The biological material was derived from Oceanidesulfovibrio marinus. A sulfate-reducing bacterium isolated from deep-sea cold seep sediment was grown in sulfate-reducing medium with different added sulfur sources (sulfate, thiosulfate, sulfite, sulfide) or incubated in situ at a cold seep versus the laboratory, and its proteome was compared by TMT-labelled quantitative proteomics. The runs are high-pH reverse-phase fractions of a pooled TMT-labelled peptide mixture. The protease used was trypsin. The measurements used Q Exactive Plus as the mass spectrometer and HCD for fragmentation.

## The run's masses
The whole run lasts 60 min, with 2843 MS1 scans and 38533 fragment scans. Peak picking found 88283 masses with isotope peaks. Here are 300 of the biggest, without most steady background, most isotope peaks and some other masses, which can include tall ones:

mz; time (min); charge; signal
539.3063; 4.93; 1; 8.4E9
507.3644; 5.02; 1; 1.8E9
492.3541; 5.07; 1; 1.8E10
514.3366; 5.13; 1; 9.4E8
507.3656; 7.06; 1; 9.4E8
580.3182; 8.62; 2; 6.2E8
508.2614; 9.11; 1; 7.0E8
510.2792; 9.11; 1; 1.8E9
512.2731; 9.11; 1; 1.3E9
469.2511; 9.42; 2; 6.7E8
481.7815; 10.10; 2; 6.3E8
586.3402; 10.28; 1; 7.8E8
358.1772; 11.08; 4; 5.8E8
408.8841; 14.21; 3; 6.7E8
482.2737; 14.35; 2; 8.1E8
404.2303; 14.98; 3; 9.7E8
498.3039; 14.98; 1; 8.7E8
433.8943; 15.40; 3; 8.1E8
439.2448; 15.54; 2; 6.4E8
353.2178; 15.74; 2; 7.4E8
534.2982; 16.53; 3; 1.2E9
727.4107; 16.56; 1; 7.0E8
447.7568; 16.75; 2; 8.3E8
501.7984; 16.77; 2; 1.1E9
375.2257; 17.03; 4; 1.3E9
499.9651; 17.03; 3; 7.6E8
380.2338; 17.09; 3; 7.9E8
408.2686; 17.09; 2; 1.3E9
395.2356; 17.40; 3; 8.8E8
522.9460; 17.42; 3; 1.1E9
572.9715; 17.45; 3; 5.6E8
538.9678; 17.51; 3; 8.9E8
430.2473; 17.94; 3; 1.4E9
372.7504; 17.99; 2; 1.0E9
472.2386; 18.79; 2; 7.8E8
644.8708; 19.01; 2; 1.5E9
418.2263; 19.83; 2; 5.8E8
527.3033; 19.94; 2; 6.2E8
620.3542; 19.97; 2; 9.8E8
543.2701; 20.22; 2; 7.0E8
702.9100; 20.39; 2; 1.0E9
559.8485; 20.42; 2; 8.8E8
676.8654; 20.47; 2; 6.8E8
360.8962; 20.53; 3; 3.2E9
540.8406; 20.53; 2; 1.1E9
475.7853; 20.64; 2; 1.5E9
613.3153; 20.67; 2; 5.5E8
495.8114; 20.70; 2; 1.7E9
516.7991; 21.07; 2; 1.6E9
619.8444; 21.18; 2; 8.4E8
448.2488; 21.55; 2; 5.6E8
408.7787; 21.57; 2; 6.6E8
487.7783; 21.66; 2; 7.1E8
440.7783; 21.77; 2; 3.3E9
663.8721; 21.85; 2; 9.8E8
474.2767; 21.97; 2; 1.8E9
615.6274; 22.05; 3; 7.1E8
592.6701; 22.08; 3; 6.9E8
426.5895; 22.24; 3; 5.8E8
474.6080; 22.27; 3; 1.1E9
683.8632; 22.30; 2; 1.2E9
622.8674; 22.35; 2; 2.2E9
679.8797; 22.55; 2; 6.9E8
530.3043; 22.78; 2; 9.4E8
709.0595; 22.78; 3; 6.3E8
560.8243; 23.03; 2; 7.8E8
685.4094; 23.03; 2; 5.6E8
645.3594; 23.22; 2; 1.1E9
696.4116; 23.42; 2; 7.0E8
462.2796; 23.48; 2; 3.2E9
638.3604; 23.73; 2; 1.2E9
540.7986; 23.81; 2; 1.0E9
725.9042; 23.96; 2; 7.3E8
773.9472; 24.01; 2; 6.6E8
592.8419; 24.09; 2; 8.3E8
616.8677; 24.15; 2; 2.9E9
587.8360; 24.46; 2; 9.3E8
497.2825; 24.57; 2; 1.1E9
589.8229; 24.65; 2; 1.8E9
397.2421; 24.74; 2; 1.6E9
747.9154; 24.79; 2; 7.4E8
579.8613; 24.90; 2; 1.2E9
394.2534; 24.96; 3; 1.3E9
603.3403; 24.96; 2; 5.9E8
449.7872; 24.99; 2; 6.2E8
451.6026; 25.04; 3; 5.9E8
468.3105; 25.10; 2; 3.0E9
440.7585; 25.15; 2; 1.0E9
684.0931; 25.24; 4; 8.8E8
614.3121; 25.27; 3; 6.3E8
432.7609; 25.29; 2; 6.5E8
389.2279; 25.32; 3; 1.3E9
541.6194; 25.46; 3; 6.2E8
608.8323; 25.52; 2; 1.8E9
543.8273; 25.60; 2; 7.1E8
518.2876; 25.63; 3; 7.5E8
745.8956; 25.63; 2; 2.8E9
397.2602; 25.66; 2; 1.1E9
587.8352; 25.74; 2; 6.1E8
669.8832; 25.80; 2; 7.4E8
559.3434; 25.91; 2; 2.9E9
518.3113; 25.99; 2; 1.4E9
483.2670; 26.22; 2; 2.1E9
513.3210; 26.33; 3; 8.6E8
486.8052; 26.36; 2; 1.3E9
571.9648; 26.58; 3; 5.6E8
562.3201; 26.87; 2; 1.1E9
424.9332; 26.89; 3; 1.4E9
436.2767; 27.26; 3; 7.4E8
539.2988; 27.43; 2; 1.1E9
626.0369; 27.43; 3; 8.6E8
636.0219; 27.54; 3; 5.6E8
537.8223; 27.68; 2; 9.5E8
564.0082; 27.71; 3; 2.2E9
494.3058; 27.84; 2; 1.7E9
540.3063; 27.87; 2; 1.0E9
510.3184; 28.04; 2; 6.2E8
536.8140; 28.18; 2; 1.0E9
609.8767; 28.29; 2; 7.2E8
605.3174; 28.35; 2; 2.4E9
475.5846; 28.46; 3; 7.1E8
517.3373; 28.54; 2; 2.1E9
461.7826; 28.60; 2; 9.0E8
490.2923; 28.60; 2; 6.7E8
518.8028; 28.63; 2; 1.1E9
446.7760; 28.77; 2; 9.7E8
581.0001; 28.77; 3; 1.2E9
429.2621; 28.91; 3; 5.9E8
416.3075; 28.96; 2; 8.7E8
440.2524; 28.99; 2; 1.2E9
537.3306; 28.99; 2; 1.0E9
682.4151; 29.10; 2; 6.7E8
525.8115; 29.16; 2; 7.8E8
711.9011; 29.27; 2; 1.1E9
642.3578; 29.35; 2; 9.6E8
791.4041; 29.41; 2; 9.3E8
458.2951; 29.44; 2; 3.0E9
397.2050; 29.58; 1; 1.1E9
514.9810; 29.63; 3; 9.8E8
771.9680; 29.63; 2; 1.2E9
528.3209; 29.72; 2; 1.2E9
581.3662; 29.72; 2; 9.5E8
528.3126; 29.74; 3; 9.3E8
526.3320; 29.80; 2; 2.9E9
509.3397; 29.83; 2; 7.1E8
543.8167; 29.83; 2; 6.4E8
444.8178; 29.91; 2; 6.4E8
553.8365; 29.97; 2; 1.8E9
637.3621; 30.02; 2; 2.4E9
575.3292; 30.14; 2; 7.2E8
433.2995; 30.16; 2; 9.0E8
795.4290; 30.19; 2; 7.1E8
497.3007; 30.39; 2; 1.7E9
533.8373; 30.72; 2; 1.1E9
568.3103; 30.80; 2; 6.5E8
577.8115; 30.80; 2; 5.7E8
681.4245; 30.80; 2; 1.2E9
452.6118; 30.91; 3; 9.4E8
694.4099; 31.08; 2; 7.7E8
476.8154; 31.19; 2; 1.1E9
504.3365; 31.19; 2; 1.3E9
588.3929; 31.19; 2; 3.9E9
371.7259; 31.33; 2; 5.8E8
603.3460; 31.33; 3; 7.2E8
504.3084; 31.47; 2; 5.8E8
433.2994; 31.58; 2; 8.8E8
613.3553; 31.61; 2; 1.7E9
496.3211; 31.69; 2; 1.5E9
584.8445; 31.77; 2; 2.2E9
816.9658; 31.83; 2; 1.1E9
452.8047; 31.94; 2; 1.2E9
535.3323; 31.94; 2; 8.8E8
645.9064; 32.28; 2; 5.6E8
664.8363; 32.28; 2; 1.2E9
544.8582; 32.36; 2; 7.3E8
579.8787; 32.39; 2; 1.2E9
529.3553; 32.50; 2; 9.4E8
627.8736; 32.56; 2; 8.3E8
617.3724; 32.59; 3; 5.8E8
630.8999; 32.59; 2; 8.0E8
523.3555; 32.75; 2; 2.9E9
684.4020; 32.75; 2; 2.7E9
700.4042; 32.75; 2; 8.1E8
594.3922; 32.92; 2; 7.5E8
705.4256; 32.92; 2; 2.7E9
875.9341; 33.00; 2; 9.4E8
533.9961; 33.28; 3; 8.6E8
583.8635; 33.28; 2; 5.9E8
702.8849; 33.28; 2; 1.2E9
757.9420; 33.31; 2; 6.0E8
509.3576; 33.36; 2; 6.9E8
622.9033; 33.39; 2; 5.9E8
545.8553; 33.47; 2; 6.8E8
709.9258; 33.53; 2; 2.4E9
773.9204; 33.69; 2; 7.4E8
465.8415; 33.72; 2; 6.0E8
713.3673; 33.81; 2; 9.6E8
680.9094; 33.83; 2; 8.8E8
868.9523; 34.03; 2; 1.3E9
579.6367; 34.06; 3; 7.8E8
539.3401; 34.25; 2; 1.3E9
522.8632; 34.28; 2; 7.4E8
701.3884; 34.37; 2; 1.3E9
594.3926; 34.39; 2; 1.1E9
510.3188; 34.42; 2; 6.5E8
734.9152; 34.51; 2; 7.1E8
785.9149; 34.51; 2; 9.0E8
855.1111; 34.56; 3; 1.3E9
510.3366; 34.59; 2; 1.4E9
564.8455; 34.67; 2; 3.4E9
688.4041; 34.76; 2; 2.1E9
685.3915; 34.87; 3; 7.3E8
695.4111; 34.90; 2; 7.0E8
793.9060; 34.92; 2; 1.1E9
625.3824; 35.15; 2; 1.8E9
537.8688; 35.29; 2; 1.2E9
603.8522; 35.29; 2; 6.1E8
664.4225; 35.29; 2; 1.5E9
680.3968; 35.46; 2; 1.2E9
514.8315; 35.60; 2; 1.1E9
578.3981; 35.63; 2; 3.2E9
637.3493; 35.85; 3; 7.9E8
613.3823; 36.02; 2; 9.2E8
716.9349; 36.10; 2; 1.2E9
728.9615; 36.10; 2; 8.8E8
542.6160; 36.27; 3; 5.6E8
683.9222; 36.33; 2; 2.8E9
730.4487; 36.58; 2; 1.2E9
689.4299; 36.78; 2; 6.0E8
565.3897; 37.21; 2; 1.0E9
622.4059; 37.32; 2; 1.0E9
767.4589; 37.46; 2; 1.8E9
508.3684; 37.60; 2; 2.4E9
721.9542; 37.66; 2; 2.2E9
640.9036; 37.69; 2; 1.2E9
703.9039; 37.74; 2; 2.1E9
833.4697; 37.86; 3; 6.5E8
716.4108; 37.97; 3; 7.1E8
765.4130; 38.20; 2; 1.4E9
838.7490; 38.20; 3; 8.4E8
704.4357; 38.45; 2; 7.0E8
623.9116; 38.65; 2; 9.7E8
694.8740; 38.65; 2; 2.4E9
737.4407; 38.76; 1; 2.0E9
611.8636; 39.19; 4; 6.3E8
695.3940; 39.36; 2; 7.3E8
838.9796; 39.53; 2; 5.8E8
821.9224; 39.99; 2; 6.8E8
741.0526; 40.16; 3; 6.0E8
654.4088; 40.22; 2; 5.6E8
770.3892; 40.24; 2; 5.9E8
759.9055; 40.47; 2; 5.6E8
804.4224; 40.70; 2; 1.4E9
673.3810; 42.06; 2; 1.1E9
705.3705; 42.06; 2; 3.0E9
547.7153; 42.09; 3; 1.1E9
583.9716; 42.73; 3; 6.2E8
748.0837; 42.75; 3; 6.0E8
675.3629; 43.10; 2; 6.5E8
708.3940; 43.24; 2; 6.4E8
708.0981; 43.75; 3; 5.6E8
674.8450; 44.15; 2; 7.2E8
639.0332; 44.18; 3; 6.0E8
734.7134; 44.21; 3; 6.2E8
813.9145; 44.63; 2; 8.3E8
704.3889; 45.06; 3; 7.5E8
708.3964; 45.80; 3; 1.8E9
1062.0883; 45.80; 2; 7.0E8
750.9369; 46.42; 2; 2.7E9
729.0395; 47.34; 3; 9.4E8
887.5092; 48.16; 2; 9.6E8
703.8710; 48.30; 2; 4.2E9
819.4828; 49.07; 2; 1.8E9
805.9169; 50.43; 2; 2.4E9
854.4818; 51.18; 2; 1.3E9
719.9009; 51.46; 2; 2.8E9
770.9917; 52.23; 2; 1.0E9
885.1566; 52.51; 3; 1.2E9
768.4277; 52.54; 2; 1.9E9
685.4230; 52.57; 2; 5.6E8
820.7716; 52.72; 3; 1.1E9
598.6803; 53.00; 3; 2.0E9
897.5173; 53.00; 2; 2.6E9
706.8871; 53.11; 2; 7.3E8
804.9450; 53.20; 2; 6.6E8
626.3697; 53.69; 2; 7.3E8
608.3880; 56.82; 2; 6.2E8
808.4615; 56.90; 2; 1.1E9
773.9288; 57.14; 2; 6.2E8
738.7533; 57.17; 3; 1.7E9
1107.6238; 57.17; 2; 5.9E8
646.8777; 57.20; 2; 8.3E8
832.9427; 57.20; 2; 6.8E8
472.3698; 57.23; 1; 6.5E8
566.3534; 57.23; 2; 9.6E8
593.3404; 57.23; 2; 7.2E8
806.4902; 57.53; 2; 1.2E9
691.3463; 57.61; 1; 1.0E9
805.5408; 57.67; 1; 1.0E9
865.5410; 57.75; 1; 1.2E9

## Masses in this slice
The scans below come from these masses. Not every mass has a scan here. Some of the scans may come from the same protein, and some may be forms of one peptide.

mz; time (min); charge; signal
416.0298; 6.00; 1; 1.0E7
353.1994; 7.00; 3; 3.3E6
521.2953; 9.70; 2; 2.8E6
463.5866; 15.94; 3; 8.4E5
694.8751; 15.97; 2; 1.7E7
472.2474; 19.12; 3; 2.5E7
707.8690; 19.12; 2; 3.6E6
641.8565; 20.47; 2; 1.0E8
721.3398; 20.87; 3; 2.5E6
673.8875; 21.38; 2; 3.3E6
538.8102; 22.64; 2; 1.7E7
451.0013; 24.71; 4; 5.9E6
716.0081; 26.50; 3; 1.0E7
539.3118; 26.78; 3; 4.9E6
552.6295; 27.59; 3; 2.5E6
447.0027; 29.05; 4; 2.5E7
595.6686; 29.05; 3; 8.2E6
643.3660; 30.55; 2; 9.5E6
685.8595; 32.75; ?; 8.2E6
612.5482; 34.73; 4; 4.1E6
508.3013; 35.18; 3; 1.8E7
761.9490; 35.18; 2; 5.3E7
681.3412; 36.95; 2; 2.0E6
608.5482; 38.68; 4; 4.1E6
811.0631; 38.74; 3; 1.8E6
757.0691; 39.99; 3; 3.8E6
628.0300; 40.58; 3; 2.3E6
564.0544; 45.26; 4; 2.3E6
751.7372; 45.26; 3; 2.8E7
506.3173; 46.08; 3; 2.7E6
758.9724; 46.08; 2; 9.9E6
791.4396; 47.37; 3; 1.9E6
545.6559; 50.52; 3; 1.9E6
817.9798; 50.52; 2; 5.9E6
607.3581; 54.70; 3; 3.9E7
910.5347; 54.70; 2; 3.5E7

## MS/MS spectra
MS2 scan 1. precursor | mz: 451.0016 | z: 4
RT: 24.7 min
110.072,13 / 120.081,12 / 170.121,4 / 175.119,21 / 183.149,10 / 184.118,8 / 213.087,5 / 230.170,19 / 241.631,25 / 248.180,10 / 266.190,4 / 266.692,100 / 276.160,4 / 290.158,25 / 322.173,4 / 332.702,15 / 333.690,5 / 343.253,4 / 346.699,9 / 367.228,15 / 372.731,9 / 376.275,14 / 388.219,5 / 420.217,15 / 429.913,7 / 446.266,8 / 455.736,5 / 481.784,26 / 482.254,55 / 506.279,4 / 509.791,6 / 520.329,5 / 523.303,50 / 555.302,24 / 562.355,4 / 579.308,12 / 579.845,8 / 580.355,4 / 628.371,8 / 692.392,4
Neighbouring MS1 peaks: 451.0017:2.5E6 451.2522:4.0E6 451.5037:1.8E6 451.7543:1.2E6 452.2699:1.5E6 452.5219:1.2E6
Ranked matches: {"[+229.1629]-HDPLM[+15.9949]AFPDK[+229.1629]R": "99%"}
Interpreted peaks: y2^2 266.692, b2 482.254, y7-CH4SO^2 523.303, y6^2 481.784, b3^2 290.158, b2^2 241.631, y7^2 555.302, y1 175.119, tag ion 230.170, b1 367.228, b5^2 420.217, immonium H 110.072, b3 579.308, immonium F 120.081, y4^2 372.731, b4^2 346.699, b1^2 184.118, y5^2 446.266, b6^2 455.736, int DP 213.087, b4 692.392

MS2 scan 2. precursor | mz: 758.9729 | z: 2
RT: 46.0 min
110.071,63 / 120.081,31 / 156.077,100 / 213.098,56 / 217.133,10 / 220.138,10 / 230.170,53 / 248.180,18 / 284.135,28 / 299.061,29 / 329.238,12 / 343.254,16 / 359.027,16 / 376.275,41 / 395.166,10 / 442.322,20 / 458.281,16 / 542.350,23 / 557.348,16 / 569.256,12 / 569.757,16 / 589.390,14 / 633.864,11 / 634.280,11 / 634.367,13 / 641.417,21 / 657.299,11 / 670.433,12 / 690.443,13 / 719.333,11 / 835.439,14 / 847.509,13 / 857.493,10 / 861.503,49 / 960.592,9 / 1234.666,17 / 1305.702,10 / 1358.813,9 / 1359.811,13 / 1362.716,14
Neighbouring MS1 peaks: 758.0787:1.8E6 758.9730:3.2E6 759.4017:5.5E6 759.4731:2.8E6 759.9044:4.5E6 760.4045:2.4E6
Ranked matches: {"[+229.1629]-VEVISAALEK[+229.1629]": "90%"}
Interpreted peaks: tag ion 230.170, y1 376.275, b2 458.281, b3 557.348, y6 847.509, b1 329.238, b4 670.433, y7 960.592

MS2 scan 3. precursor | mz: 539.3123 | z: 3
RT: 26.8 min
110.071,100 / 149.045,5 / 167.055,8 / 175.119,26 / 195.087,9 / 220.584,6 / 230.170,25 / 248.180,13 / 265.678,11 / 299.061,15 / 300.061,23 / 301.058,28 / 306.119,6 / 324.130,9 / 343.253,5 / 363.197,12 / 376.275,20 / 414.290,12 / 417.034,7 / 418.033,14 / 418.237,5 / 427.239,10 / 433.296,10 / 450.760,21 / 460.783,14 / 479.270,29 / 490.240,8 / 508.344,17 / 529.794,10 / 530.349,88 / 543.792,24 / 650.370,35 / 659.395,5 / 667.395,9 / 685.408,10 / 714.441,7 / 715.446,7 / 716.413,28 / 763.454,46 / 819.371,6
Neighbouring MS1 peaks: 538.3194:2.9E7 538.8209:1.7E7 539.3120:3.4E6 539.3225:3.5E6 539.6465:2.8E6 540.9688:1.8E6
Ranked matches: {"[+229.1629]-FTTALHGEPGK[+229.1629]": "99%"}
Interpreted peaks: immonium H 110.071, y3 530.349, b5 763.454, b4 650.370, b7^2 479.270, y5 716.413, tag ion 230.170, b8^2 543.792, b6^2 450.760, y1 376.275, y3^2 265.678, y2 433.296, y6^2 427.239, int HG 195.087, int HGE 324.130, int HGE-H2O 306.119, y4 659.395, y6-H2O^2 418.237

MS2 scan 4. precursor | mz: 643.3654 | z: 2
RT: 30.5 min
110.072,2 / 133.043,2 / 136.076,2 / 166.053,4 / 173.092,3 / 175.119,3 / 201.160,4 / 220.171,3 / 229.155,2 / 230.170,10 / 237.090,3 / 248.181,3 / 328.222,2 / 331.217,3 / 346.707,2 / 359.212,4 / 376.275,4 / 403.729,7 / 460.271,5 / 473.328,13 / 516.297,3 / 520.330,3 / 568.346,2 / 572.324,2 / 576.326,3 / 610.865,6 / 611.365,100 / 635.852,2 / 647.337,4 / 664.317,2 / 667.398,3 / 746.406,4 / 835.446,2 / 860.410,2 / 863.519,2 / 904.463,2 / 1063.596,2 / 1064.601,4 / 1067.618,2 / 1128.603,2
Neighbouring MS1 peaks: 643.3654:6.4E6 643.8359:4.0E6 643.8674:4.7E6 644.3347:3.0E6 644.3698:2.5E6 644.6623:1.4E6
Ranked matches: {"[+229.1629]-EM[+15.9949]LFGSK[+229.1629]": "90%"}
Interpreted peaks: precursor-CH4SO^2 611.365, tag ion 230.170, y1 376.275, b1 359.212, a1 331.217, y4 667.398, y3 520.330, y6-CH4SO 863.519

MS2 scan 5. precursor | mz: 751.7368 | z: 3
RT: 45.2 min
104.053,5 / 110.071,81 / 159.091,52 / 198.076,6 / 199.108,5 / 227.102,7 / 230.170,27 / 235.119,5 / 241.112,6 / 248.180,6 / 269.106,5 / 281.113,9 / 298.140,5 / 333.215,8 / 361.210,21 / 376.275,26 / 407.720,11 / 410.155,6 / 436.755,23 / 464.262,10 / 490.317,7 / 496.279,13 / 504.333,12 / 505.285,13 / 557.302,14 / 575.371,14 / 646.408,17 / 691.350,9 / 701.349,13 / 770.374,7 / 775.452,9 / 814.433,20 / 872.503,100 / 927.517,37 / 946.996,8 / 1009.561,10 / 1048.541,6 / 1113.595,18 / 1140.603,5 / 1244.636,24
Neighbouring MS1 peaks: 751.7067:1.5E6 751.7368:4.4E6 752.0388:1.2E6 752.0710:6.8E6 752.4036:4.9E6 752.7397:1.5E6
Ranked matches: {"[+229.1629]-MPENILWMHPEAAQK[+229.1629]": "99%"}
Interpreted peaks: y6 872.503, immonium H 110.071, immonium W 159.091, b6 927.517, tag ion 230.170, y1 376.275, b8 1244.636, y6^2 436.755, b1 361.210, b5 814.433, b7 1113.595, y4 646.408, y3 575.371, y7-H2O^2 496.279, b4 701.349, y7^2 505.285, y2 504.333, y7 1009.561, y5 775.452, b9^2 691.350, y14^2 946.996, a1 333.215, int PE 227.102, int MH-CO 241.112, int MH 269.106, immonium M 104.053, int PE-CO 199.108, int HP 235.119, int PEA 298.140, y8 1140.603

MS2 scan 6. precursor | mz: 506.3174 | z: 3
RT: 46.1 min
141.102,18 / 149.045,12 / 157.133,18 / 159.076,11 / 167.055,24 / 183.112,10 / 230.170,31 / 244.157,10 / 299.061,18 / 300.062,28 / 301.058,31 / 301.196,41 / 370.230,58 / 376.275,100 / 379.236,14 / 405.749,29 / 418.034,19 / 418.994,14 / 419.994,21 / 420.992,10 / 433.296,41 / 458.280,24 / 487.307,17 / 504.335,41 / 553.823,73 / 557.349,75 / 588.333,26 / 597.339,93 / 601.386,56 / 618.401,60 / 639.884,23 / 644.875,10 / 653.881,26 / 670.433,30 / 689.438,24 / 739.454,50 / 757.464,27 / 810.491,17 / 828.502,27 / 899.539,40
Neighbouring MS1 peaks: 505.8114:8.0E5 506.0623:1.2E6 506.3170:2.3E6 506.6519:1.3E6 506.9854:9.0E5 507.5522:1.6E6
The same neutral mass as scan 2, at another charge and at about the same time. The peaks in common include that scan's b2, b3, b4 and y1.
Ranked matches: {"[+229.1629]-VEVISAALEK[+229.1629]": "99%"}
Interpreted peaks: y1 376.275, b3 557.349, y3 618.401, b5-H2O 739.454, b7 899.539, tag ion 230.170, b4 670.433, b6 828.502, b5 757.464, y4 689.438, b2 458.280, b6-H2O 810.491, y2-H2O 487.307, int SA 159.076, y2-H2O^2 244.157

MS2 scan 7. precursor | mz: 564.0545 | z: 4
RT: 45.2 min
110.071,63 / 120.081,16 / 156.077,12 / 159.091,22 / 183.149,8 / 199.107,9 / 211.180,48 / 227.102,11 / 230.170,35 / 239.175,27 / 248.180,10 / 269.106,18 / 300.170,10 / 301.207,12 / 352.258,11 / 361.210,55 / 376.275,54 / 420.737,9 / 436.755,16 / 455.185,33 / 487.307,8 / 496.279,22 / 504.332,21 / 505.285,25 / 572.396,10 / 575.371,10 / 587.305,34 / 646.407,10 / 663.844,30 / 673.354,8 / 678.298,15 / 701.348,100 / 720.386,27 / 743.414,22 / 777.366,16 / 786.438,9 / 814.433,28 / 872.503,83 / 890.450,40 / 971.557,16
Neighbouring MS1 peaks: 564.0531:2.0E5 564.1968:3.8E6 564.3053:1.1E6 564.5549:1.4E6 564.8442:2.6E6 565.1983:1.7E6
Same neutral mass as scan 5, at another charge and at about the same time. Shared peaks include that scan's b5, y1, y2, y3, y4, y6, y6^2 and y7^2.
Ranked matches: {"[+229.1629]-MPENILWMHPEAAQK[+229.1629]": "99%"}
Interpreted peaks: b4 701.348, y6 872.503, immonium H 110.071, b1 361.210, y1 376.275, tag ion 230.170, b3 587.305, int WMH 455.185, y9^2 663.844, b5 814.433, y10^2 720.386, y7^2 505.285, immonium W 159.091, y7-H2O^2 496.279, y2 504.332, int MH 269.106, y6^2 436.755, int PE 227.102, y3 575.371, y4 646.407, int LW 300.170, int PE-CO 199.107, a5 786.438, a4 673.354, y2-NH3 487.307

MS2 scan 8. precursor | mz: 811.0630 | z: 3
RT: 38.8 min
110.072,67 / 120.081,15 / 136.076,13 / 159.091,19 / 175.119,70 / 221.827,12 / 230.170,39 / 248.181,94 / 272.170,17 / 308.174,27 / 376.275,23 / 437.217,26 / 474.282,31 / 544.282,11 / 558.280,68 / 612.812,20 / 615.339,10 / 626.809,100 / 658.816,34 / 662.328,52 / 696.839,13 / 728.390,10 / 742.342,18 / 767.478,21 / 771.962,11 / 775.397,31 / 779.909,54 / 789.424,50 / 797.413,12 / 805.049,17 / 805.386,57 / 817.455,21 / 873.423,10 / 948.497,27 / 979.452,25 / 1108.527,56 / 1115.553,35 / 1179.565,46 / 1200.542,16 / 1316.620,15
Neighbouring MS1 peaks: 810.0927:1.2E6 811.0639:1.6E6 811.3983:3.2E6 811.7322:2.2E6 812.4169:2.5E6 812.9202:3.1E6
Ranked matches: {"[+229.1629]-NRDEEIEHAC[+57.0215]MTLEWLR": "99%"}
Interpreted peaks: b8^2 626.809, y1 175.119, b7^2 558.280, immonium H 110.072, precursor-NH3^3 805.386, y8 1108.527, b9^2 662.328, y9 1179.565, tag ion 230.170, b7 1115.553, y10^2 658.816, y3 474.282, y7 948.497, b3^2 308.174, b5^2 437.217, b14^2 979.452, y6 817.455, immonium W 159.091, b10^2 742.342, y10 1316.620, b5 873.423, b3 615.339

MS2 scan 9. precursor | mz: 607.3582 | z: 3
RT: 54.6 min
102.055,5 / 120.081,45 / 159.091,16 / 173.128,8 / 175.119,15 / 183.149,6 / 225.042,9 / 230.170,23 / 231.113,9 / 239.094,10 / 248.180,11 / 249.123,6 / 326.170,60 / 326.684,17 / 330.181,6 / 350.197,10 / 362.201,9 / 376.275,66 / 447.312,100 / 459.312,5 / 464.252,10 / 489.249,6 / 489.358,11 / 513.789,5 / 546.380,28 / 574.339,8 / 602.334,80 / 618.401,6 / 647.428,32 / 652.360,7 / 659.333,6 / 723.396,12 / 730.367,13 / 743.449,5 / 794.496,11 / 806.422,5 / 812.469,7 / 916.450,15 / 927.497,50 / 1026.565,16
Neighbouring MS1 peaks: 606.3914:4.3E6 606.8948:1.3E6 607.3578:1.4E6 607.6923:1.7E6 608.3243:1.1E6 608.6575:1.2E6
Ranked matches: {"[+229.1629]-DSGLPLDVFTVAK[+229.1629]": "99%"}
Interpreted peaks: y2 447.312, b4 602.334, y1 376.275, int PLD 326.170, b7 927.497, immonium F 120.081, y4 647.428, y3 546.380, tag ion 230.170, b8 1026.565, y5 794.496, int FT-H2O 231.113, a4 574.339, b6 812.469, int FT 249.123, b3 489.249

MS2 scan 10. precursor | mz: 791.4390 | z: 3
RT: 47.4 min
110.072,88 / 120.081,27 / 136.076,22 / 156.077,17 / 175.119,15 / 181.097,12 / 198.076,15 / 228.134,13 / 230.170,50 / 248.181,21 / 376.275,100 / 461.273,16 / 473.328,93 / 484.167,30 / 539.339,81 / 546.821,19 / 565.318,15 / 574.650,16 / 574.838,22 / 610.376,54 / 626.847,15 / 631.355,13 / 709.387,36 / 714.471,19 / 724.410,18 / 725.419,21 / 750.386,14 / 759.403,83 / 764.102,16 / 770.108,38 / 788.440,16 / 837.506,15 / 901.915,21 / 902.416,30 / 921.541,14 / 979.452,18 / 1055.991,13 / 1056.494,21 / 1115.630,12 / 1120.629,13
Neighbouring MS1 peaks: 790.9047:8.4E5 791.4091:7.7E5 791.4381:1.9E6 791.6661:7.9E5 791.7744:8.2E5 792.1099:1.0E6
Ranked matches: {"[+229.1629]-M[+15.9949]N[+0.9840]AILFLAHTDGQGALPK[+229.1629]": "30%", "something else": "70%"}
Interpreted peaks: y1 376.275, y2 473.328, immonium H 110.072, tag ion 230.170, precursor-CH4SO^3 770.108, immonium F 120.081, y5 714.471, y10^2 626.847, b8 1120.629, y9 1115.630

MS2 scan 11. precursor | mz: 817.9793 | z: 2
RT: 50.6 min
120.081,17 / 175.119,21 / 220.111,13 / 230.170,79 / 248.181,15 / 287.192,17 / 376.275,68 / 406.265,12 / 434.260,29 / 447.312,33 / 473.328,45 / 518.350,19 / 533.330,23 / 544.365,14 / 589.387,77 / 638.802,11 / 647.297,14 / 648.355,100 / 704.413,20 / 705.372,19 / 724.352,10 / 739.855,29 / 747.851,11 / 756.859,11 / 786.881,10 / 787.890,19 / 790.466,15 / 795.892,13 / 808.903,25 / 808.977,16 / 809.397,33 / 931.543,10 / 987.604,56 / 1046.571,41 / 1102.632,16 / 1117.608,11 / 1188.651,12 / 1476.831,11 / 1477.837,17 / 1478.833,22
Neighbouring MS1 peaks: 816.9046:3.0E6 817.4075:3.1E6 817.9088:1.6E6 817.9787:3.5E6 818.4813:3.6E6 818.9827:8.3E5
Ranked matches: {"[+229.1629]-GFVN[+0.9840]GILDAAAK[+229.1629]": "99%"}
Interpreted peaks: b4 648.355, tag ion 230.170, y4 589.387, y1 376.275, y8 987.604, b8 1046.571, y2 447.312, b2 434.260, b3 533.330, y5 704.413, b5 705.372, y3 518.350, b1 287.192, immonium F 120.081, precursor-H2O^2 808.977, y9 1102.632, a2 406.265, b10 1188.651, b9 1117.608, b7 931.543

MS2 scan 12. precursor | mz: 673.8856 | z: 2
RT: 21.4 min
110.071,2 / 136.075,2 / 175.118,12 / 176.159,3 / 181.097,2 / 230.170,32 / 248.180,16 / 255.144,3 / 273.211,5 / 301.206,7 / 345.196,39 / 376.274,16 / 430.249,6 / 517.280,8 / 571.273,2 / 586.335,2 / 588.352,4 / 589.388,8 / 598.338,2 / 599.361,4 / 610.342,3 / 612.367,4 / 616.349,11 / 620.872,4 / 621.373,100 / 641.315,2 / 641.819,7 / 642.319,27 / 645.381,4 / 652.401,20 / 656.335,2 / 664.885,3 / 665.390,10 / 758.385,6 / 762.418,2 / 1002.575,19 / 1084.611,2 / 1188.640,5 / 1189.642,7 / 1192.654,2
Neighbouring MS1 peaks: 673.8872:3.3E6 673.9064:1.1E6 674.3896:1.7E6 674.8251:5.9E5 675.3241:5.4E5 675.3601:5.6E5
Ranked matches: {"[+229.1629]-N[+0.9840]GLAGDNVK[+229.1629]": "95%"}
Interpreted peaks: b1 345.196, tag ion 230.170, y8 1002.575, y1 376.274, y3 589.388, b6 758.385, precursor-H2O^2 664.885, b4 586.335

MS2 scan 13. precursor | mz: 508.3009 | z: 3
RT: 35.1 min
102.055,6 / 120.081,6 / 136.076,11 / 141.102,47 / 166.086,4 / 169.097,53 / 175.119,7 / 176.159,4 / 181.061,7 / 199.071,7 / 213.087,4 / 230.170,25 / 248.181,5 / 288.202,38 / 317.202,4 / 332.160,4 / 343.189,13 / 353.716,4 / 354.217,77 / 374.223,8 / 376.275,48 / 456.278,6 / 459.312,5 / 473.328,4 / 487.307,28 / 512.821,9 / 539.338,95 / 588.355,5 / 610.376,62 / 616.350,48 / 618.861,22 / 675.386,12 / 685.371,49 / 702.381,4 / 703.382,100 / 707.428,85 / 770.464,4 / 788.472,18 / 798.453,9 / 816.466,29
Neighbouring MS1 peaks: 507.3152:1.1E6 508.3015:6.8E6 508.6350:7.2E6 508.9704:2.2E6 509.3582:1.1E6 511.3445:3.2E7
Ranked matches: {"[+229.1629]-SGLESLPAYK[+229.1629]": "99%"}
Interpreted peaks: b5 703.382, y2 539.338, y4 707.428, y4^2 354.217, y3 610.376, int PA 169.097, b5-H2O 685.371, y1 376.275, b4 616.350, int PA-CO 141.102, b6 816.466, b3 487.307, tag ion 230.170, a6 788.472, a5 675.386, immonium Y 136.076, b6-H2O 798.453, b2 374.223, immonium E 102.055, a3 459.312, a4 588.355, b1 317.202, int PAY 332.160

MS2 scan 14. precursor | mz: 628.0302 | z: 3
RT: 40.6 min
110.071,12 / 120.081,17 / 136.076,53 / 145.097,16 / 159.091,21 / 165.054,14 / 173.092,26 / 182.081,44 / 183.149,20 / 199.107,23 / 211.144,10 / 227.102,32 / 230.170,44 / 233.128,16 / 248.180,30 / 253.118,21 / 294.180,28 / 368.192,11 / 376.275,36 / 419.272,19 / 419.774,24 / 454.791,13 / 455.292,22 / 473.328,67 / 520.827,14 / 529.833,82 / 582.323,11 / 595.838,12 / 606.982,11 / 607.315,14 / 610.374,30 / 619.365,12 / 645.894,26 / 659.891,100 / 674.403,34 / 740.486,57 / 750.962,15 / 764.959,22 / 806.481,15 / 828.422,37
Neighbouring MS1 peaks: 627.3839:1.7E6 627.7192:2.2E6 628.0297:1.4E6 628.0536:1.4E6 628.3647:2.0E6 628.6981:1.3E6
Ranked matches: {"[+229.1629]-AIETGK[+229.1629]PYPITAY": "70%", "something else": "30%"}
Interpreted peaks: b8^2 659.891, b6^2 529.833, immonium Y 136.076, y1 182.081, tag ion 230.170, b10^2 764.959, y2 253.118, b11-H2O^2 806.481, b6-H2O^2 520.827

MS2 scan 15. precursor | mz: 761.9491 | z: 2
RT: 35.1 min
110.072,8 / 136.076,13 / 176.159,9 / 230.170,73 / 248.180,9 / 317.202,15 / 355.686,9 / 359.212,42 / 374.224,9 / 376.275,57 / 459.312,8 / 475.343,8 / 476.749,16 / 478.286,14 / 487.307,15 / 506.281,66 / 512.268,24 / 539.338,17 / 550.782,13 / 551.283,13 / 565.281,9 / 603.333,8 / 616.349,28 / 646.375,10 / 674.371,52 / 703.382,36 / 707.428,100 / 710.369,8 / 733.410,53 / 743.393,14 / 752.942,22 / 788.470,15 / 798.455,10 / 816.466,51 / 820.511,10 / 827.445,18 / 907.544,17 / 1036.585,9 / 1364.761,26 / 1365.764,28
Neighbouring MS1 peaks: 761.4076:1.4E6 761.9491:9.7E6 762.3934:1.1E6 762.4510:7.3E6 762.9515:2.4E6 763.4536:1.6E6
The same neutral mass as scan 13, in a different charge state and at about the same time. The peaks in common include scan 13's b2, b3, b4, b5, b6, y1, y2 and y4.
Ranked matches: {"[+229.1629]-SGLESLPAYK[+229.1629]": "99%"}
Interpreted peaks: y4 707.428, tag ion 230.170, y1 376.275, b6 816.466, b5 703.382, b4 616.349, precursor-H2O^2 752.942, y6 907.544, y2 539.338, b1 317.202, b3 487.307, a6 788.470, immonium Y 136.076, b6-H2O 798.455, y5 820.511, y7 1036.585, b2 374.224, a3 459.312

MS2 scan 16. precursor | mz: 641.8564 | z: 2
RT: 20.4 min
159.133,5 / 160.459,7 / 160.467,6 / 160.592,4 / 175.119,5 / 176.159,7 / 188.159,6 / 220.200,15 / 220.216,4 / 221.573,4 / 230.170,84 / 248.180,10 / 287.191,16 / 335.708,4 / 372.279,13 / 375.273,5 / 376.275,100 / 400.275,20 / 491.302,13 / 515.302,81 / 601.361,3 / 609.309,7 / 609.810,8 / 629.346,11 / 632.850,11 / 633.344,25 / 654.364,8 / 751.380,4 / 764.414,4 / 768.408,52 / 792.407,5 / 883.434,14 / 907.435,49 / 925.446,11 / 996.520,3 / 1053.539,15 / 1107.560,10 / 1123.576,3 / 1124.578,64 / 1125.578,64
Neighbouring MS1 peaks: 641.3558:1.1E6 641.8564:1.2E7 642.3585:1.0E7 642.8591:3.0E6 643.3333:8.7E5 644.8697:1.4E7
Ranked matches: {"[+229.1629]-GIDNYDK[+229.1629]": "99%"}
Interpreted peaks: y1 376.275, tag ion 230.170, b3 515.302, y4 768.408, b6 907.435, precursor-NH3^2 633.344, b2 400.275, b1 287.191, y5 883.434, a2 372.279, y2 491.302, precursor-H2O^2 632.850, b4 629.346, y3 654.364, b5 792.407, a5 764.414, y4-NH3 751.380, y6 996.520

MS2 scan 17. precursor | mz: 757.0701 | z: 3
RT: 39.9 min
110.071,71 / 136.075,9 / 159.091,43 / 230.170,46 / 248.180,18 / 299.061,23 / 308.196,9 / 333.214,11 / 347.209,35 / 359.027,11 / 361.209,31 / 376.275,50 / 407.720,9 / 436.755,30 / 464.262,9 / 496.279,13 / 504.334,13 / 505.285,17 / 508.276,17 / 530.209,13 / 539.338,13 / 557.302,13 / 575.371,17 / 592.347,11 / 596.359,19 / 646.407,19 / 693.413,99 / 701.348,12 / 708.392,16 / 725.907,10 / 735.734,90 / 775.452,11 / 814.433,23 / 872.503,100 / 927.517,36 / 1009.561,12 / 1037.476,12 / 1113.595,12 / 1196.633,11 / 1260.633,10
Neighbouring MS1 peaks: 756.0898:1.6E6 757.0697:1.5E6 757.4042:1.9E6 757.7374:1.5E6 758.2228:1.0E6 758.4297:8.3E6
Against scan 7, this peptide measures about 16.00 Da heavier. Recurring here: that scan's b5, y1, y2, y3, y4, y6, y6^2 and y7^2.
Ranked matches: {"[+229.1629]-MPENILWM[+15.9949]HPEAAQK[+229.1629]": "99%"}
Interpreted peaks: y6 872.503, precursor-CH4SO^3 735.734, immonium H 110.071, y1 376.275, tag ion 230.170, immonium W 159.091, b6 927.517, b1 361.209, y6^2 436.755, b5 814.433, y4 646.407, y3 575.371, y7^2 505.285, y7-H2O^2 496.279, y2 504.334, b4 701.348, b7 1113.595, y7 1009.561, b8-CH4SO 1196.633, y5 775.452, a1 333.214, b8 1260.633

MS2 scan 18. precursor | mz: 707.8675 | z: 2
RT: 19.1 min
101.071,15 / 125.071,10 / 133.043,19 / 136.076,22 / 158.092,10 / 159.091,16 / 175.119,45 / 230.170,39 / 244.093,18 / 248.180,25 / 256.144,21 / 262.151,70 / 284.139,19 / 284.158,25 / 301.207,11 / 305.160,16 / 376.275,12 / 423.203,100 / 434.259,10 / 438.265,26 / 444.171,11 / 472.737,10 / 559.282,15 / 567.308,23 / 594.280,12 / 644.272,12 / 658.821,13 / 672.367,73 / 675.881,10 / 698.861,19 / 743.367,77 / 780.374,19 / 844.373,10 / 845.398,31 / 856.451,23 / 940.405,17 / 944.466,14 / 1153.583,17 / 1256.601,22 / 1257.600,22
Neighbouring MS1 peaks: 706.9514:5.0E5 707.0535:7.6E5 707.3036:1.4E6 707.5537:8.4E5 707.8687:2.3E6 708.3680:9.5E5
Ranked matches: {"[+229.1629]-GFGHDLPAESR": "99%"}
Interpreted peaks: b5 743.367, y6 672.367, y2 262.151, y1 175.119, tag ion 230.170, b6 856.451, precursor-H2O^2 698.861, b9 1153.583, y5 559.282, b2 434.259, y1-NH3 158.092

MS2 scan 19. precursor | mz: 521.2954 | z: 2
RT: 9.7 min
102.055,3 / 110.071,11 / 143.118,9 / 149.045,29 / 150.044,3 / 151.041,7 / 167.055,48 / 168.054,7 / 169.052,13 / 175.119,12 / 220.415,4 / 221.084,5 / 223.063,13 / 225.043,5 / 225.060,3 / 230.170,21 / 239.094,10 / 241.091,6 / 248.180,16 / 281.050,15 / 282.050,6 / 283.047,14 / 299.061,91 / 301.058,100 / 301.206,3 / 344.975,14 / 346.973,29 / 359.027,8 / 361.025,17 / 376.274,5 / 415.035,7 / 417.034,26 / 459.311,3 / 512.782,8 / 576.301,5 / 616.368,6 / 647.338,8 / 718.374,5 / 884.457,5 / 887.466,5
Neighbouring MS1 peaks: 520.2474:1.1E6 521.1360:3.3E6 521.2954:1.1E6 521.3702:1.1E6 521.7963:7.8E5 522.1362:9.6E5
Ranked matches: {"[+229.1629]-AIMAHNR": "90%"}
Interpreted peaks: tag ion 230.170, y1 175.119, immonium H 110.071, precursor-NH3^2 512.782, b4 616.368, b1 301.206

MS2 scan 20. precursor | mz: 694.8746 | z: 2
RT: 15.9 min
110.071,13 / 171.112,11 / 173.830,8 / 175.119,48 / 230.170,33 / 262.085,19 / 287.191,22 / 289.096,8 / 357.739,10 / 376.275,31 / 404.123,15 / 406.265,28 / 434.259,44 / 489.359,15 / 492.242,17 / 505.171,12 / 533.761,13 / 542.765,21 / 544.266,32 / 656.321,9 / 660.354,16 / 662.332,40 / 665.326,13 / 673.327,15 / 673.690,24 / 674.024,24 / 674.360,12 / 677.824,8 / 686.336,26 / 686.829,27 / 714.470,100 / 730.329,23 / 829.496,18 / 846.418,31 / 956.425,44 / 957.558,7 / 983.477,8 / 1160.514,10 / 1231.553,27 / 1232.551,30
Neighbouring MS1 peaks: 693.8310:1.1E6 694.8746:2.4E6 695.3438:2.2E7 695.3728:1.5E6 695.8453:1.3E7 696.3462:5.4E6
Ranked matches: {"VATC[+57.0215]QDPQLK[+229.1629]": "99%"}
Interpreted peaks: y4 714.470, tag ion 230.170, y1 376.275, y5 829.496, y2 489.359, int C[+57.0215]QD 404.123, int TC[+57.0215]QD 505.171, b2 171.112, y6 957.558

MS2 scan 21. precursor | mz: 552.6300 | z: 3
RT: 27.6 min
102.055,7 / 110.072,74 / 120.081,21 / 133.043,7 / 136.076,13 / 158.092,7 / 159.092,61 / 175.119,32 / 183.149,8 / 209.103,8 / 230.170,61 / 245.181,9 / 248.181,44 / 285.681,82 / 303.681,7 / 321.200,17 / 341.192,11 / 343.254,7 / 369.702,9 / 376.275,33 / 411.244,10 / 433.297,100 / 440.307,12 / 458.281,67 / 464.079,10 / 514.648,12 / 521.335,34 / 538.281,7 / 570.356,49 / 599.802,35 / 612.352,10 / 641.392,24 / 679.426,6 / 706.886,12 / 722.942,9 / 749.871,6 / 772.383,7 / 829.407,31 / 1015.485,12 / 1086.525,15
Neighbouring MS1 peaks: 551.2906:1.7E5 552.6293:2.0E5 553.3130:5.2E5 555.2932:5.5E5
Ranked matches: {"[+229.1629]-LDPGC[+57.0215]GWAHGK[+229.1629]": "99%"}
Interpreted peaks: y2 433.297, y3^2 285.681, immonium H 110.072, b2 458.281, immonium W 159.092, tag ion 230.170, y3 570.356, y9^2 599.802, y1 376.275, b6 829.407, y4 641.392, y4^2 321.200, b8 1086.525, b7 1015.485, b4 612.352, int AH 209.103, b5 772.383, immonium C(cam) 133.043, b1 343.254

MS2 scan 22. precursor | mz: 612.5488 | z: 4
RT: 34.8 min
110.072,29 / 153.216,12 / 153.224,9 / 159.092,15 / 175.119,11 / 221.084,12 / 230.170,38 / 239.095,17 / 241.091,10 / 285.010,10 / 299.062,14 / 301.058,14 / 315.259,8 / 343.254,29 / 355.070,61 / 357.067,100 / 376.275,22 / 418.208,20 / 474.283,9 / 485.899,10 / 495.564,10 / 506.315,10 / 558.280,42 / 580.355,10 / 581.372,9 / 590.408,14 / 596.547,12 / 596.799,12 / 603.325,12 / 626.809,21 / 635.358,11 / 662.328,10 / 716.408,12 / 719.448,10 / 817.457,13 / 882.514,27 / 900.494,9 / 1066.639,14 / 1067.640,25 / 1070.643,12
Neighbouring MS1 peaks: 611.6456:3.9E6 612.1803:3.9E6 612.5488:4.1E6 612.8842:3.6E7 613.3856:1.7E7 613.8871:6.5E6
Relative to scan 8, this peptide measures about 16.00 Da heavier. Shared peaks include scan 8's b7^2, b8^2, b9^2, y1, y3 and y6.
Ranked matches: {"[+229.1629]-NRDEEIEHAC[+57.0215]M[+15.9949]TLEWLR": "99%"}
Interpreted peaks: b7^2 558.280, tag ion 230.170, immonium H 110.072, b8^2 626.809, b8^3 418.208, immonium W 159.092, y6 817.457, y4 603.325, precursor-CH4SO^4 isotope 596.799, y5 716.408, precursor-CH4SO^4 596.547, y1 175.119, b9^2 662.328, y3 474.283, y7-CH4SO 900.494

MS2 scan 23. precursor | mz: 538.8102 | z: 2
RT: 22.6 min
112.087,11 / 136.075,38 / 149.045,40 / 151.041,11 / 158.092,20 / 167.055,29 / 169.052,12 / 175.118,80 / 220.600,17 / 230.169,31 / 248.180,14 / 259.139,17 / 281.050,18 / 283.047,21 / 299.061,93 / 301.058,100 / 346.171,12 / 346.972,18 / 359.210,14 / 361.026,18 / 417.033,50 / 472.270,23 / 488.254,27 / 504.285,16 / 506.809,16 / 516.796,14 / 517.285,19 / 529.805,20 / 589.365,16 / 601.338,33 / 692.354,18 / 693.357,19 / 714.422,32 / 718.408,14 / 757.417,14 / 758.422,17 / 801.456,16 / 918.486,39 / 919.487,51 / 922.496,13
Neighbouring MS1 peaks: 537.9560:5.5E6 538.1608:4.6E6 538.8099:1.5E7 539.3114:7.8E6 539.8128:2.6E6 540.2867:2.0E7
Ranked matches: {"[+229.1629]-EELLSTR": "99%"}
Interpreted peaks: y1 175.118, b3 601.338, b4 714.422, tag ion 230.169, b2 488.254, precursor-H2O^2 529.805, y1-NH3 158.092, y2-NH3 259.139, b5 801.456, y5 589.365, y6 718.408, b1 359.210, y3-NH3 346.171, immonium R-NH3 112.087

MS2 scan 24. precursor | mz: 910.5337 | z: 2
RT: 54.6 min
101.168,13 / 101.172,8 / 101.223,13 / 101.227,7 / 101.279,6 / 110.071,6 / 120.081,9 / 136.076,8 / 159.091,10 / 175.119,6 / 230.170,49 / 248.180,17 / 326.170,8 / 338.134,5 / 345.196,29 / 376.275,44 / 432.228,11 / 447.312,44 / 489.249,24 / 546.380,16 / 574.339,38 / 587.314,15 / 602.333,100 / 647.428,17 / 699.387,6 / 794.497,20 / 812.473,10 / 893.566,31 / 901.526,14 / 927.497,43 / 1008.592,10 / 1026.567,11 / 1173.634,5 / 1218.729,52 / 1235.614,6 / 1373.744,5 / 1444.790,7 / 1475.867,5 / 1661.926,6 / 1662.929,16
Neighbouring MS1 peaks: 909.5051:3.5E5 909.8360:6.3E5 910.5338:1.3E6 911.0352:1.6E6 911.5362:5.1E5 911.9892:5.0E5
Same neutral mass as scan 9, at another charge and at about the same time. The peaks in common include scan 9's b6, b7, b8, y1, y2, y3, y4 and y5.
Ranked matches: {"[+229.1629]-DSGLPLDVFTVAK[+229.1629]": "99%"}
Interpreted peaks: b4 602.333, y9 1218.729, tag ion 230.170, y2 447.312, y1 376.275, b7 927.497, a4 574.339, y6 893.566, b1 345.196, b3 489.249, y5 794.497, y4 647.428, y3 546.380, precursor-H2O^2 901.526, b2 432.228, b8 1026.567, b6 812.473, y7 1008.592, immonium F 120.081, int PLD 326.170, b12 1444.790, b5 699.387, b9 1173.634, b11 1373.744, y12 1475.867

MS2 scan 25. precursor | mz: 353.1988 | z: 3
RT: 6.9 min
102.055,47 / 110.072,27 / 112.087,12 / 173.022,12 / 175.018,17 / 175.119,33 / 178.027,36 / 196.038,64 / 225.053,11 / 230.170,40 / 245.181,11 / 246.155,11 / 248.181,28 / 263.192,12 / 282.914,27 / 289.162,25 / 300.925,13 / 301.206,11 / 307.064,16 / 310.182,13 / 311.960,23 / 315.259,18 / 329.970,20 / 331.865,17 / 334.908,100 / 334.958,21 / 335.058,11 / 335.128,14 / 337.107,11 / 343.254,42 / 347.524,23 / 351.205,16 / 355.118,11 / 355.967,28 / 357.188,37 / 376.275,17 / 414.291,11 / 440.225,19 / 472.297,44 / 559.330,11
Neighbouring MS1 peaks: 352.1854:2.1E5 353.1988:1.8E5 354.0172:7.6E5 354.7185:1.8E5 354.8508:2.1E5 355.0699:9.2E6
Ranked matches: {"[+229.1629]-AIM[+15.9949]AHNR": "90%"}
Interpreted peaks: tag ion 230.170, y1 175.119, immonium H 110.072, y2 289.162, precursor-NH3^3 347.524, precursor-CH4SO^3 331.865, immonium R-NH3 112.087, b2 414.291, b1 301.206

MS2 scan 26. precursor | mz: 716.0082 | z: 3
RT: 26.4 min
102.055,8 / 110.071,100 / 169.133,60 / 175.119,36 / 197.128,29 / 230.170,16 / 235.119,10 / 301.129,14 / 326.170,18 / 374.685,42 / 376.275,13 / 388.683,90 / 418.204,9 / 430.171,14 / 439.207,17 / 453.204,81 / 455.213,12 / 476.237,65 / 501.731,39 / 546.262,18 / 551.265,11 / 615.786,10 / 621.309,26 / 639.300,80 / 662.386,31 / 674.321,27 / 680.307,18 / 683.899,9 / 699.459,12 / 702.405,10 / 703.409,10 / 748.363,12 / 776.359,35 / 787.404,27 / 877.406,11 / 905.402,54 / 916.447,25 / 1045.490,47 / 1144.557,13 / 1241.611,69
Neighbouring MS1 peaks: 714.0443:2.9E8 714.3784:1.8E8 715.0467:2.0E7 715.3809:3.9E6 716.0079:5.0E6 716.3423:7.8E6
Ranked matches: {"[+229.1629]-MDYHEPVEELQQQDR": "99%"}
Interpreted peaks: immonium H 110.071, b4^2 388.683, b5^2 453.204, b3 639.300, y10 1241.611, b2 476.237, int PV-CO 169.133, b5 905.402, y8 1045.490, b6^2 501.731, y1 175.119, b4 776.359, int PV 197.128, y5 674.321, y6 787.404, y10^2 621.309, y7 916.447, int EPV 326.170, y4 546.262, b9^2 680.307, tag ion 230.170, int YH 301.129, int YHE 430.171, y9 1144.557, int EPVE 455.213, a4 748.363, a5 877.406, b7^2 551.265, b8^2 615.786, y3 418.204, immonium E 102.055

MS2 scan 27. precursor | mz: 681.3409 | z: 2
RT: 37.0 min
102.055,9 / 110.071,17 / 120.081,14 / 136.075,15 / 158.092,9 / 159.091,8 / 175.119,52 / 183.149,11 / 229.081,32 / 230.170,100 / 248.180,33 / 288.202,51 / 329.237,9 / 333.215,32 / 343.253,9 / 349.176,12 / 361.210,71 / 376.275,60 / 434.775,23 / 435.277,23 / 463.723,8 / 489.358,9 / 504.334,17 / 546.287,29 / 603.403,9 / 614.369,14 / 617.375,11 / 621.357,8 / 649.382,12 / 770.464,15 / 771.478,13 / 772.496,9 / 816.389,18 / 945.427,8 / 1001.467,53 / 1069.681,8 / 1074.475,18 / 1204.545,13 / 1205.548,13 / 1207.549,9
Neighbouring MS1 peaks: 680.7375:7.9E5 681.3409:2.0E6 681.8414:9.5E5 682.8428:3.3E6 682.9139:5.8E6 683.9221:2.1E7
Ranked matches: {"[+229.1629]-MPGWDEELR": "99%"}
Interpreted peaks: tag ion 230.170, b1 361.210, y8 1001.467, y1 175.119, y2 288.202, a1 333.215, y4 546.287, b7 1074.475, b5 816.389, immonium E 102.055, y1-NH3 158.092, b6 945.427, immonium W 159.091

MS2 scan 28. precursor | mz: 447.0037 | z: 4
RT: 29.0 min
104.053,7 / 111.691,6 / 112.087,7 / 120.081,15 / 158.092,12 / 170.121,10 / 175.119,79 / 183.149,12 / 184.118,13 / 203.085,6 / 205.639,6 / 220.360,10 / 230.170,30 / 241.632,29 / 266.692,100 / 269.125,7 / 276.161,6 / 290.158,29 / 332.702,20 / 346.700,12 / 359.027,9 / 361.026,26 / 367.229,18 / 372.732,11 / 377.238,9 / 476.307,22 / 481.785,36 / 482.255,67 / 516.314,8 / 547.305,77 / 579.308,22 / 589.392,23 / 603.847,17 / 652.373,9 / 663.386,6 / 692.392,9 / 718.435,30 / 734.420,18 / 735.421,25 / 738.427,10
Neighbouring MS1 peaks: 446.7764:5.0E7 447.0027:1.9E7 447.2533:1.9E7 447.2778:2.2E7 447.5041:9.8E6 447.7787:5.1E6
Against scan 1, this peptide measures about 15.99 Da lighter. Recurring here: that scan's b3, b3^2, b4, b4^2, y1, y2^2, y4^2 and y6^2. Shifted by that mass, divided by the ion's charge: scan 1's y7^2 to 547.305.
Ranked matches: {"[+229.1629]-HDPLMAFPDK[+229.1629]R": "99%"}
Interpreted peaks: y2^2 266.692, y1 175.119, y7^2 547.305, b2 482.255, y6^2 481.785, tag ion 230.170, b3^2 290.158, b2^2 241.632, b3 579.308, b1 367.229, y8^2 603.847, immonium F 120.081, b1^2 184.118, y1-NH3 158.092, b4^2 346.700, y4^2 372.732, b4 692.392, y9^2 652.373, immonium M 104.053, immonium R-NH3 112.087, int MA 203.085

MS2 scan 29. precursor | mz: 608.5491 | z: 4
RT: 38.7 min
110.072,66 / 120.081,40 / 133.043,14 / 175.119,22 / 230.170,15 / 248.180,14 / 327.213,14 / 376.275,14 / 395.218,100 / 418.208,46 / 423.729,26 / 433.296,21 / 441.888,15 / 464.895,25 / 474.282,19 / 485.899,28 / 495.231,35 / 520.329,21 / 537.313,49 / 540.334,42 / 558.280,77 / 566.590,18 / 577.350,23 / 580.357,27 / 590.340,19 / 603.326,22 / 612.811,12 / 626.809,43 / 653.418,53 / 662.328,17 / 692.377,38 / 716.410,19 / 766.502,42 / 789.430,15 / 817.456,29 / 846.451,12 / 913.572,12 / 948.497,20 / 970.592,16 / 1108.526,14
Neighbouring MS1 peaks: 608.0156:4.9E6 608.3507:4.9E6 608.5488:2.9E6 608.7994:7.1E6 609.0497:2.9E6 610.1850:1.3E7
Same neutral mass as scan 8, in a different charge state and at about the same time. The peaks in common include that scan's b7^2, b8^2, b9^2, y1, y3, y6, y7 and y8.
Ranked matches: {"[+229.1629]-NRDEEIEHAC[+57.0215]MTLEWLR": "99%"}
Interpreted peaks: b7^2 558.280, immonium H 110.072, b8^3 418.208, b8^2 626.809, b10^3 495.231, y6 817.456, y4 603.326, y1 175.119, y7 948.497, y5 716.410, y3 474.282, b9^2 662.328, tag ion 230.170, b9^3 441.888, immonium C(cam) 133.043, y8 1108.526

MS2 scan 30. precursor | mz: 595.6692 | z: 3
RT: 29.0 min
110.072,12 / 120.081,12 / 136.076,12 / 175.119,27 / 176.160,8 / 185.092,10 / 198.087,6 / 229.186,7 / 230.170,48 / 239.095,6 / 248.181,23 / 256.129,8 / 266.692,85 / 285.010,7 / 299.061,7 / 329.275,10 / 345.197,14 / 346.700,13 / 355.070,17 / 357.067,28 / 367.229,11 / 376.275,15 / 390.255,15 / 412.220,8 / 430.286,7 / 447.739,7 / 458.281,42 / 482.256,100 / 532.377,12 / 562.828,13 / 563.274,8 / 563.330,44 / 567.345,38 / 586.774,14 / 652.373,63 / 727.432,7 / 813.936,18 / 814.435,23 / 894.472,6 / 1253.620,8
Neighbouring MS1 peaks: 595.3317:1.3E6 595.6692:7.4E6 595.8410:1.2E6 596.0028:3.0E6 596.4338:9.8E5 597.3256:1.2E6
Same neutral mass as scan 28, in a different charge state and at about the same time. Shared peaks include scan 28's b1, b2, b4^2, y1, y2^2 and y9^2.
Ranked matches: {"[+229.1629]-HDPLMAFPDK[+229.1629]R": "99%"}
Interpreted peaks: b2 482.256, y2^2 266.692, y9^2 652.373, tag ion 230.170, y1 175.119, b4^2 346.700, immonium H 110.072, y2 532.377, immonium F 120.081, b1 367.229, b5^2 412.220, b9 1253.620, y4-NH3 727.432, b6^2 447.739, b6 894.472

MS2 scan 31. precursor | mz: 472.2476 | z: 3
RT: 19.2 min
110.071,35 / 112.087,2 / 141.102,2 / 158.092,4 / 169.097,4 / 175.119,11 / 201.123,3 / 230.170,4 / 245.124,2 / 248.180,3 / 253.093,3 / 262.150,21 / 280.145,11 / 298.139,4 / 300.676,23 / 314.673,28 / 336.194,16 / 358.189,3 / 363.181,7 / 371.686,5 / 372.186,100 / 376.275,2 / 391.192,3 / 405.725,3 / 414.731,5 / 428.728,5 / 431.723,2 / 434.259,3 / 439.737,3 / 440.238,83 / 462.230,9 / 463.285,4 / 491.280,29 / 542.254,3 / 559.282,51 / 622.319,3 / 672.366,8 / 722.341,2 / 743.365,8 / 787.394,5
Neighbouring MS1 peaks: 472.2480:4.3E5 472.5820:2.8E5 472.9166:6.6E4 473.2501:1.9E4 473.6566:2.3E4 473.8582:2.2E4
The same neutral mass as scan 18, at another charge and at about the same time. The peaks in common include that scan's b2, b5, y1, y2, y5 and y6.
Ranked matches: {"[+229.1629]-GFGHDLPAESR": "99%"}
Interpreted peaks: b5^2 372.186, y5 559.282, immonium H 110.071, b3 491.280, b4^2 314.673, y2 262.150, y1 175.119, y5^2 280.145, y4 462.230, y6 672.366, b5 743.365, b5-H2O^2 363.181, b6^2 428.728, y7 787.394, tag ion 230.170, int PAE 298.139, int PA 169.097, y1-NH3 158.092, a3 463.285, y5-NH3 542.254, y3 391.192, b2 434.259, int HD 253.093, int PA-CO 141.102, y2-NH3 245.124, immonium R-NH3 112.087

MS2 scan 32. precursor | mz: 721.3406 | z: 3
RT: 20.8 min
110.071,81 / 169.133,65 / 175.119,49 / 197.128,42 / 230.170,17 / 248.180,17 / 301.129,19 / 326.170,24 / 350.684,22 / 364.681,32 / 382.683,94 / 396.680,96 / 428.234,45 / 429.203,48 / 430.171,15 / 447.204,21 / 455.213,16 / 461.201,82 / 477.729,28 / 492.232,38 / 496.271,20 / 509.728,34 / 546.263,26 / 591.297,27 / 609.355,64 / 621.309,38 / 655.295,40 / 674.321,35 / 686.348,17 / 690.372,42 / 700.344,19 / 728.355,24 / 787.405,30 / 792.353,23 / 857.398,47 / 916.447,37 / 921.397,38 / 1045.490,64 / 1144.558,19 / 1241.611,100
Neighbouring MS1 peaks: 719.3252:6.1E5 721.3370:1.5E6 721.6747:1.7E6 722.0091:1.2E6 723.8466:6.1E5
Relative to scan 26, this peptide measures about 16.00 Da heavier. Shared peaks include that scan's y4, y5, y6, y7, y8, y9, y10 and y10^2. Moved by the same mass, divided by the ion's charge: that scan's b2 to 492.232, b3 to 655.295, b4 to 792.353, b4^2 to 396.680, b5 to 921.397.
Ranked matches: {"[+229.1629]-M[+15.9949]DYHEPVEELQQQDR": "99%"}
Interpreted peaks: y10 1241.611, b4^2 396.680, b5^2 461.201, immonium H 110.071, int PV-CO 169.133, y8 1045.490, y1 175.119, b5-CH4SO 857.398, b2-CH4SO 428.234, int PV 197.128, b3 655.295, y10^2 621.309, b2 492.232, b5 921.397, y7 916.447, y5 674.321, b6^2 509.728, y6 787.405, b3-CH4SO 591.297, y4 546.263, b4-CH4SO 728.355, int EPV 326.170, b4 792.353, int YH 301.129, y9 1144.558, tag ion 230.170, int EPVE 455.213, int YHE 430.171

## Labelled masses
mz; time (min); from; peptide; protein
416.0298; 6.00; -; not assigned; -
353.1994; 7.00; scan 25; [+229.1629]-AIM[+15.9949]AHNR; Ferritin (A0A6P1ZJD0)
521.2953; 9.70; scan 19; [+229.1629]-AIMAHNR; Ferritin (A0A6P1ZJD0)
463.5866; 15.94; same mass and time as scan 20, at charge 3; VATC[+57.0215]QDPQLK[+229.1629]; Ferritin (A0A6P1ZJD0)
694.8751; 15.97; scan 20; VATC[+57.0215]QDPQLK[+229.1629]; Ferritin (A0A6P1ZJD0)
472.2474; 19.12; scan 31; [+229.1629]-GFGHDLPAESR; Thiosulfate reductase (A0ABX6NEI8)
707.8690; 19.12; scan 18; [+229.1629]-GFGHDLPAESR; Thiosulfate reductase (A0ABX6NEI8)
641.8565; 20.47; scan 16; [+229.1629]-GIDNYDK[+229.1629]; Thiosulfate reductase (A0ABX6NEI8)
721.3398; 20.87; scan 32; [+229.1629]-M[+15.9949]DYHEPVEELQQQDR; Ferritin (A0A6P1ZJD0)
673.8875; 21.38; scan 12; [+229.1629]-N[+0.9840]GLAGDNVK[+229.1629]; histidine kinase (A0ABX6NK05)
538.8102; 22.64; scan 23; [+229.1629]-EELLSTR; histidine kinase (A0ABX6NK05)
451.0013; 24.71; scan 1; [+229.1629]-HDPLM[+15.9949]AFPDK[+229.1629]R; Thiosulfate reductase (A0ABX6NEI8)
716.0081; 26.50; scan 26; [+229.1629]-MDYHEPVEELQQQDR; Ferritin (A0A6P1ZJD0)
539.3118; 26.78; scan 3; [+229.1629]-FTTALHGEPGK[+229.1629]; histidine kinase (A0ABX6NK05)
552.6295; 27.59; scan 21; [+229.1629]-LDPGC[+57.0215]GWAHGK[+229.1629]; Electron transfer flavoprotein subunit alpha (A0ABX6NFP0)
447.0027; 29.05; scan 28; [+229.1629]-HDPLMAFPDK[+229.1629]R; Thiosulfate reductase (A0ABX6NEI8)
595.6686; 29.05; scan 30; [+229.1629]-HDPLMAFPDK[+229.1629]R; Thiosulfate reductase (A0ABX6NEI8)
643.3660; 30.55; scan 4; [+229.1629]-EM[+15.9949]LFGSK[+229.1629]; Universal stress protein (A0A6P1ZHB9)
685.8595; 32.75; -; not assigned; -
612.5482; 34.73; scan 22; [+229.1629]-NRDEEIEHAC[+57.0215]M[+15.9949]TLEWLR; Ferritin (A0A6P1ZJD0)
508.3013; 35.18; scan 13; [+229.1629]-SGLESLPAYK[+229.1629]; Thiosulfate reductase (A0ABX6NEI8)
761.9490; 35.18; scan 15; [+229.1629]-SGLESLPAYK[+229.1629]; Thiosulfate reductase (A0ABX6NEI8)
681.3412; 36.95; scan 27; [+229.1629]-MPGWDEELR; Ferritin (A0A6P1ZJD0)
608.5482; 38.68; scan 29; [+229.1629]-NRDEEIEHAC[+57.0215]MTLEWLR; Ferritin (A0A6P1ZJD0)
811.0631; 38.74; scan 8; [+229.1629]-NRDEEIEHAC[+57.0215]MTLEWLR; Ferritin (A0A6P1ZJD0)
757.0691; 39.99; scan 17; [+229.1629]-MPENILWM[+15.9949]HPEAAQK[+229.1629]; Thiosulfate reductase (A0ABX6NEI8)
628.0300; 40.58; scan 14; [+229.1629]-AIETGK[+229.1629]PYPITAY (uncertain); Thiosulfate reductase (A0ABX6NEI8), if the peptide is right
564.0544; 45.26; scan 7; [+229.1629]-MPENILWMHPEAAQK[+229.1629]; Thiosulfate reductase (A0ABX6NEI8)
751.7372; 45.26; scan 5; [+229.1629]-MPENILWMHPEAAQK[+229.1629]; Thiosulfate reductase (A0ABX6NEI8)
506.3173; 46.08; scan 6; [+229.1629]-VEVISAALEK[+229.1629]; Thiosulfate reductase (A0ABX6NEI8)
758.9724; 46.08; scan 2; [+229.1629]-VEVISAALEK[+229.1629]; Thiosulfate reductase (A0ABX6NEI8)
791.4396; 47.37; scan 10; [+229.1629]-M[+15.9949]N[+0.9840]AILFLAHTDGQGALPK[+229.1629] (only a guess); Electron transfer flavoprotein subunit alpha (A0ABX6NFP0), if the peptide is right
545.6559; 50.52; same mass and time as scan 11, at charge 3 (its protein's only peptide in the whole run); [+229.1629]-GFVN[+0.9840]GILDAAAK[+229.1629]; nusB (rests on one peptide)
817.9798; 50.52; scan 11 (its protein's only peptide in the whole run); [+229.1629]-GFVN[+0.9840]GILDAAAK[+229.1629]; nusB (rests on one peptide)
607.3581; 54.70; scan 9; [+229.1629]-DSGLPLDVFTVAK[+229.1629]; Universal stress protein (A0A6P1ZHB9)
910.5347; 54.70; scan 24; [+229.1629]-DSGLPLDVFTVAK[+229.1629]; Universal stress protein (A0A6P1ZHB9)

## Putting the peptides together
- Scans 1, 2, 5, 6, 7, 13, 15, 16, 17, 18, 28, 30 and 31: 6 peptides of Thiosulfate reductase (E8L03_06385, A0ABX6NEI8). These scans cover residues 397-407, 543-562, 597-611, 649-659 and 674-680 of its 699 residues. Scan 14 may belong here too.
- Scans 3, 12 and 23: 3 peptides of histidine kinase (E8L03_19595, A0ABX6NK05). These scans cover residues 344-354, 402-408 and 871-879 of its 930 residues.
- Scans 4, 9 and 24: 2 peptides of Universal stress protein (DQK91_10555, A0A6P1ZHB9). These scans cover residues 173-185 and 244-250 of its 285 residues.
- Scans 8, 19, 20, 22, 25, 26, 27, 29 and 32: 5 peptides of Ferritin (DQK91_03035, A0A6P1ZJD0). These scans cover residues 2-16, 39-70 and 73-81 of its 127 residues.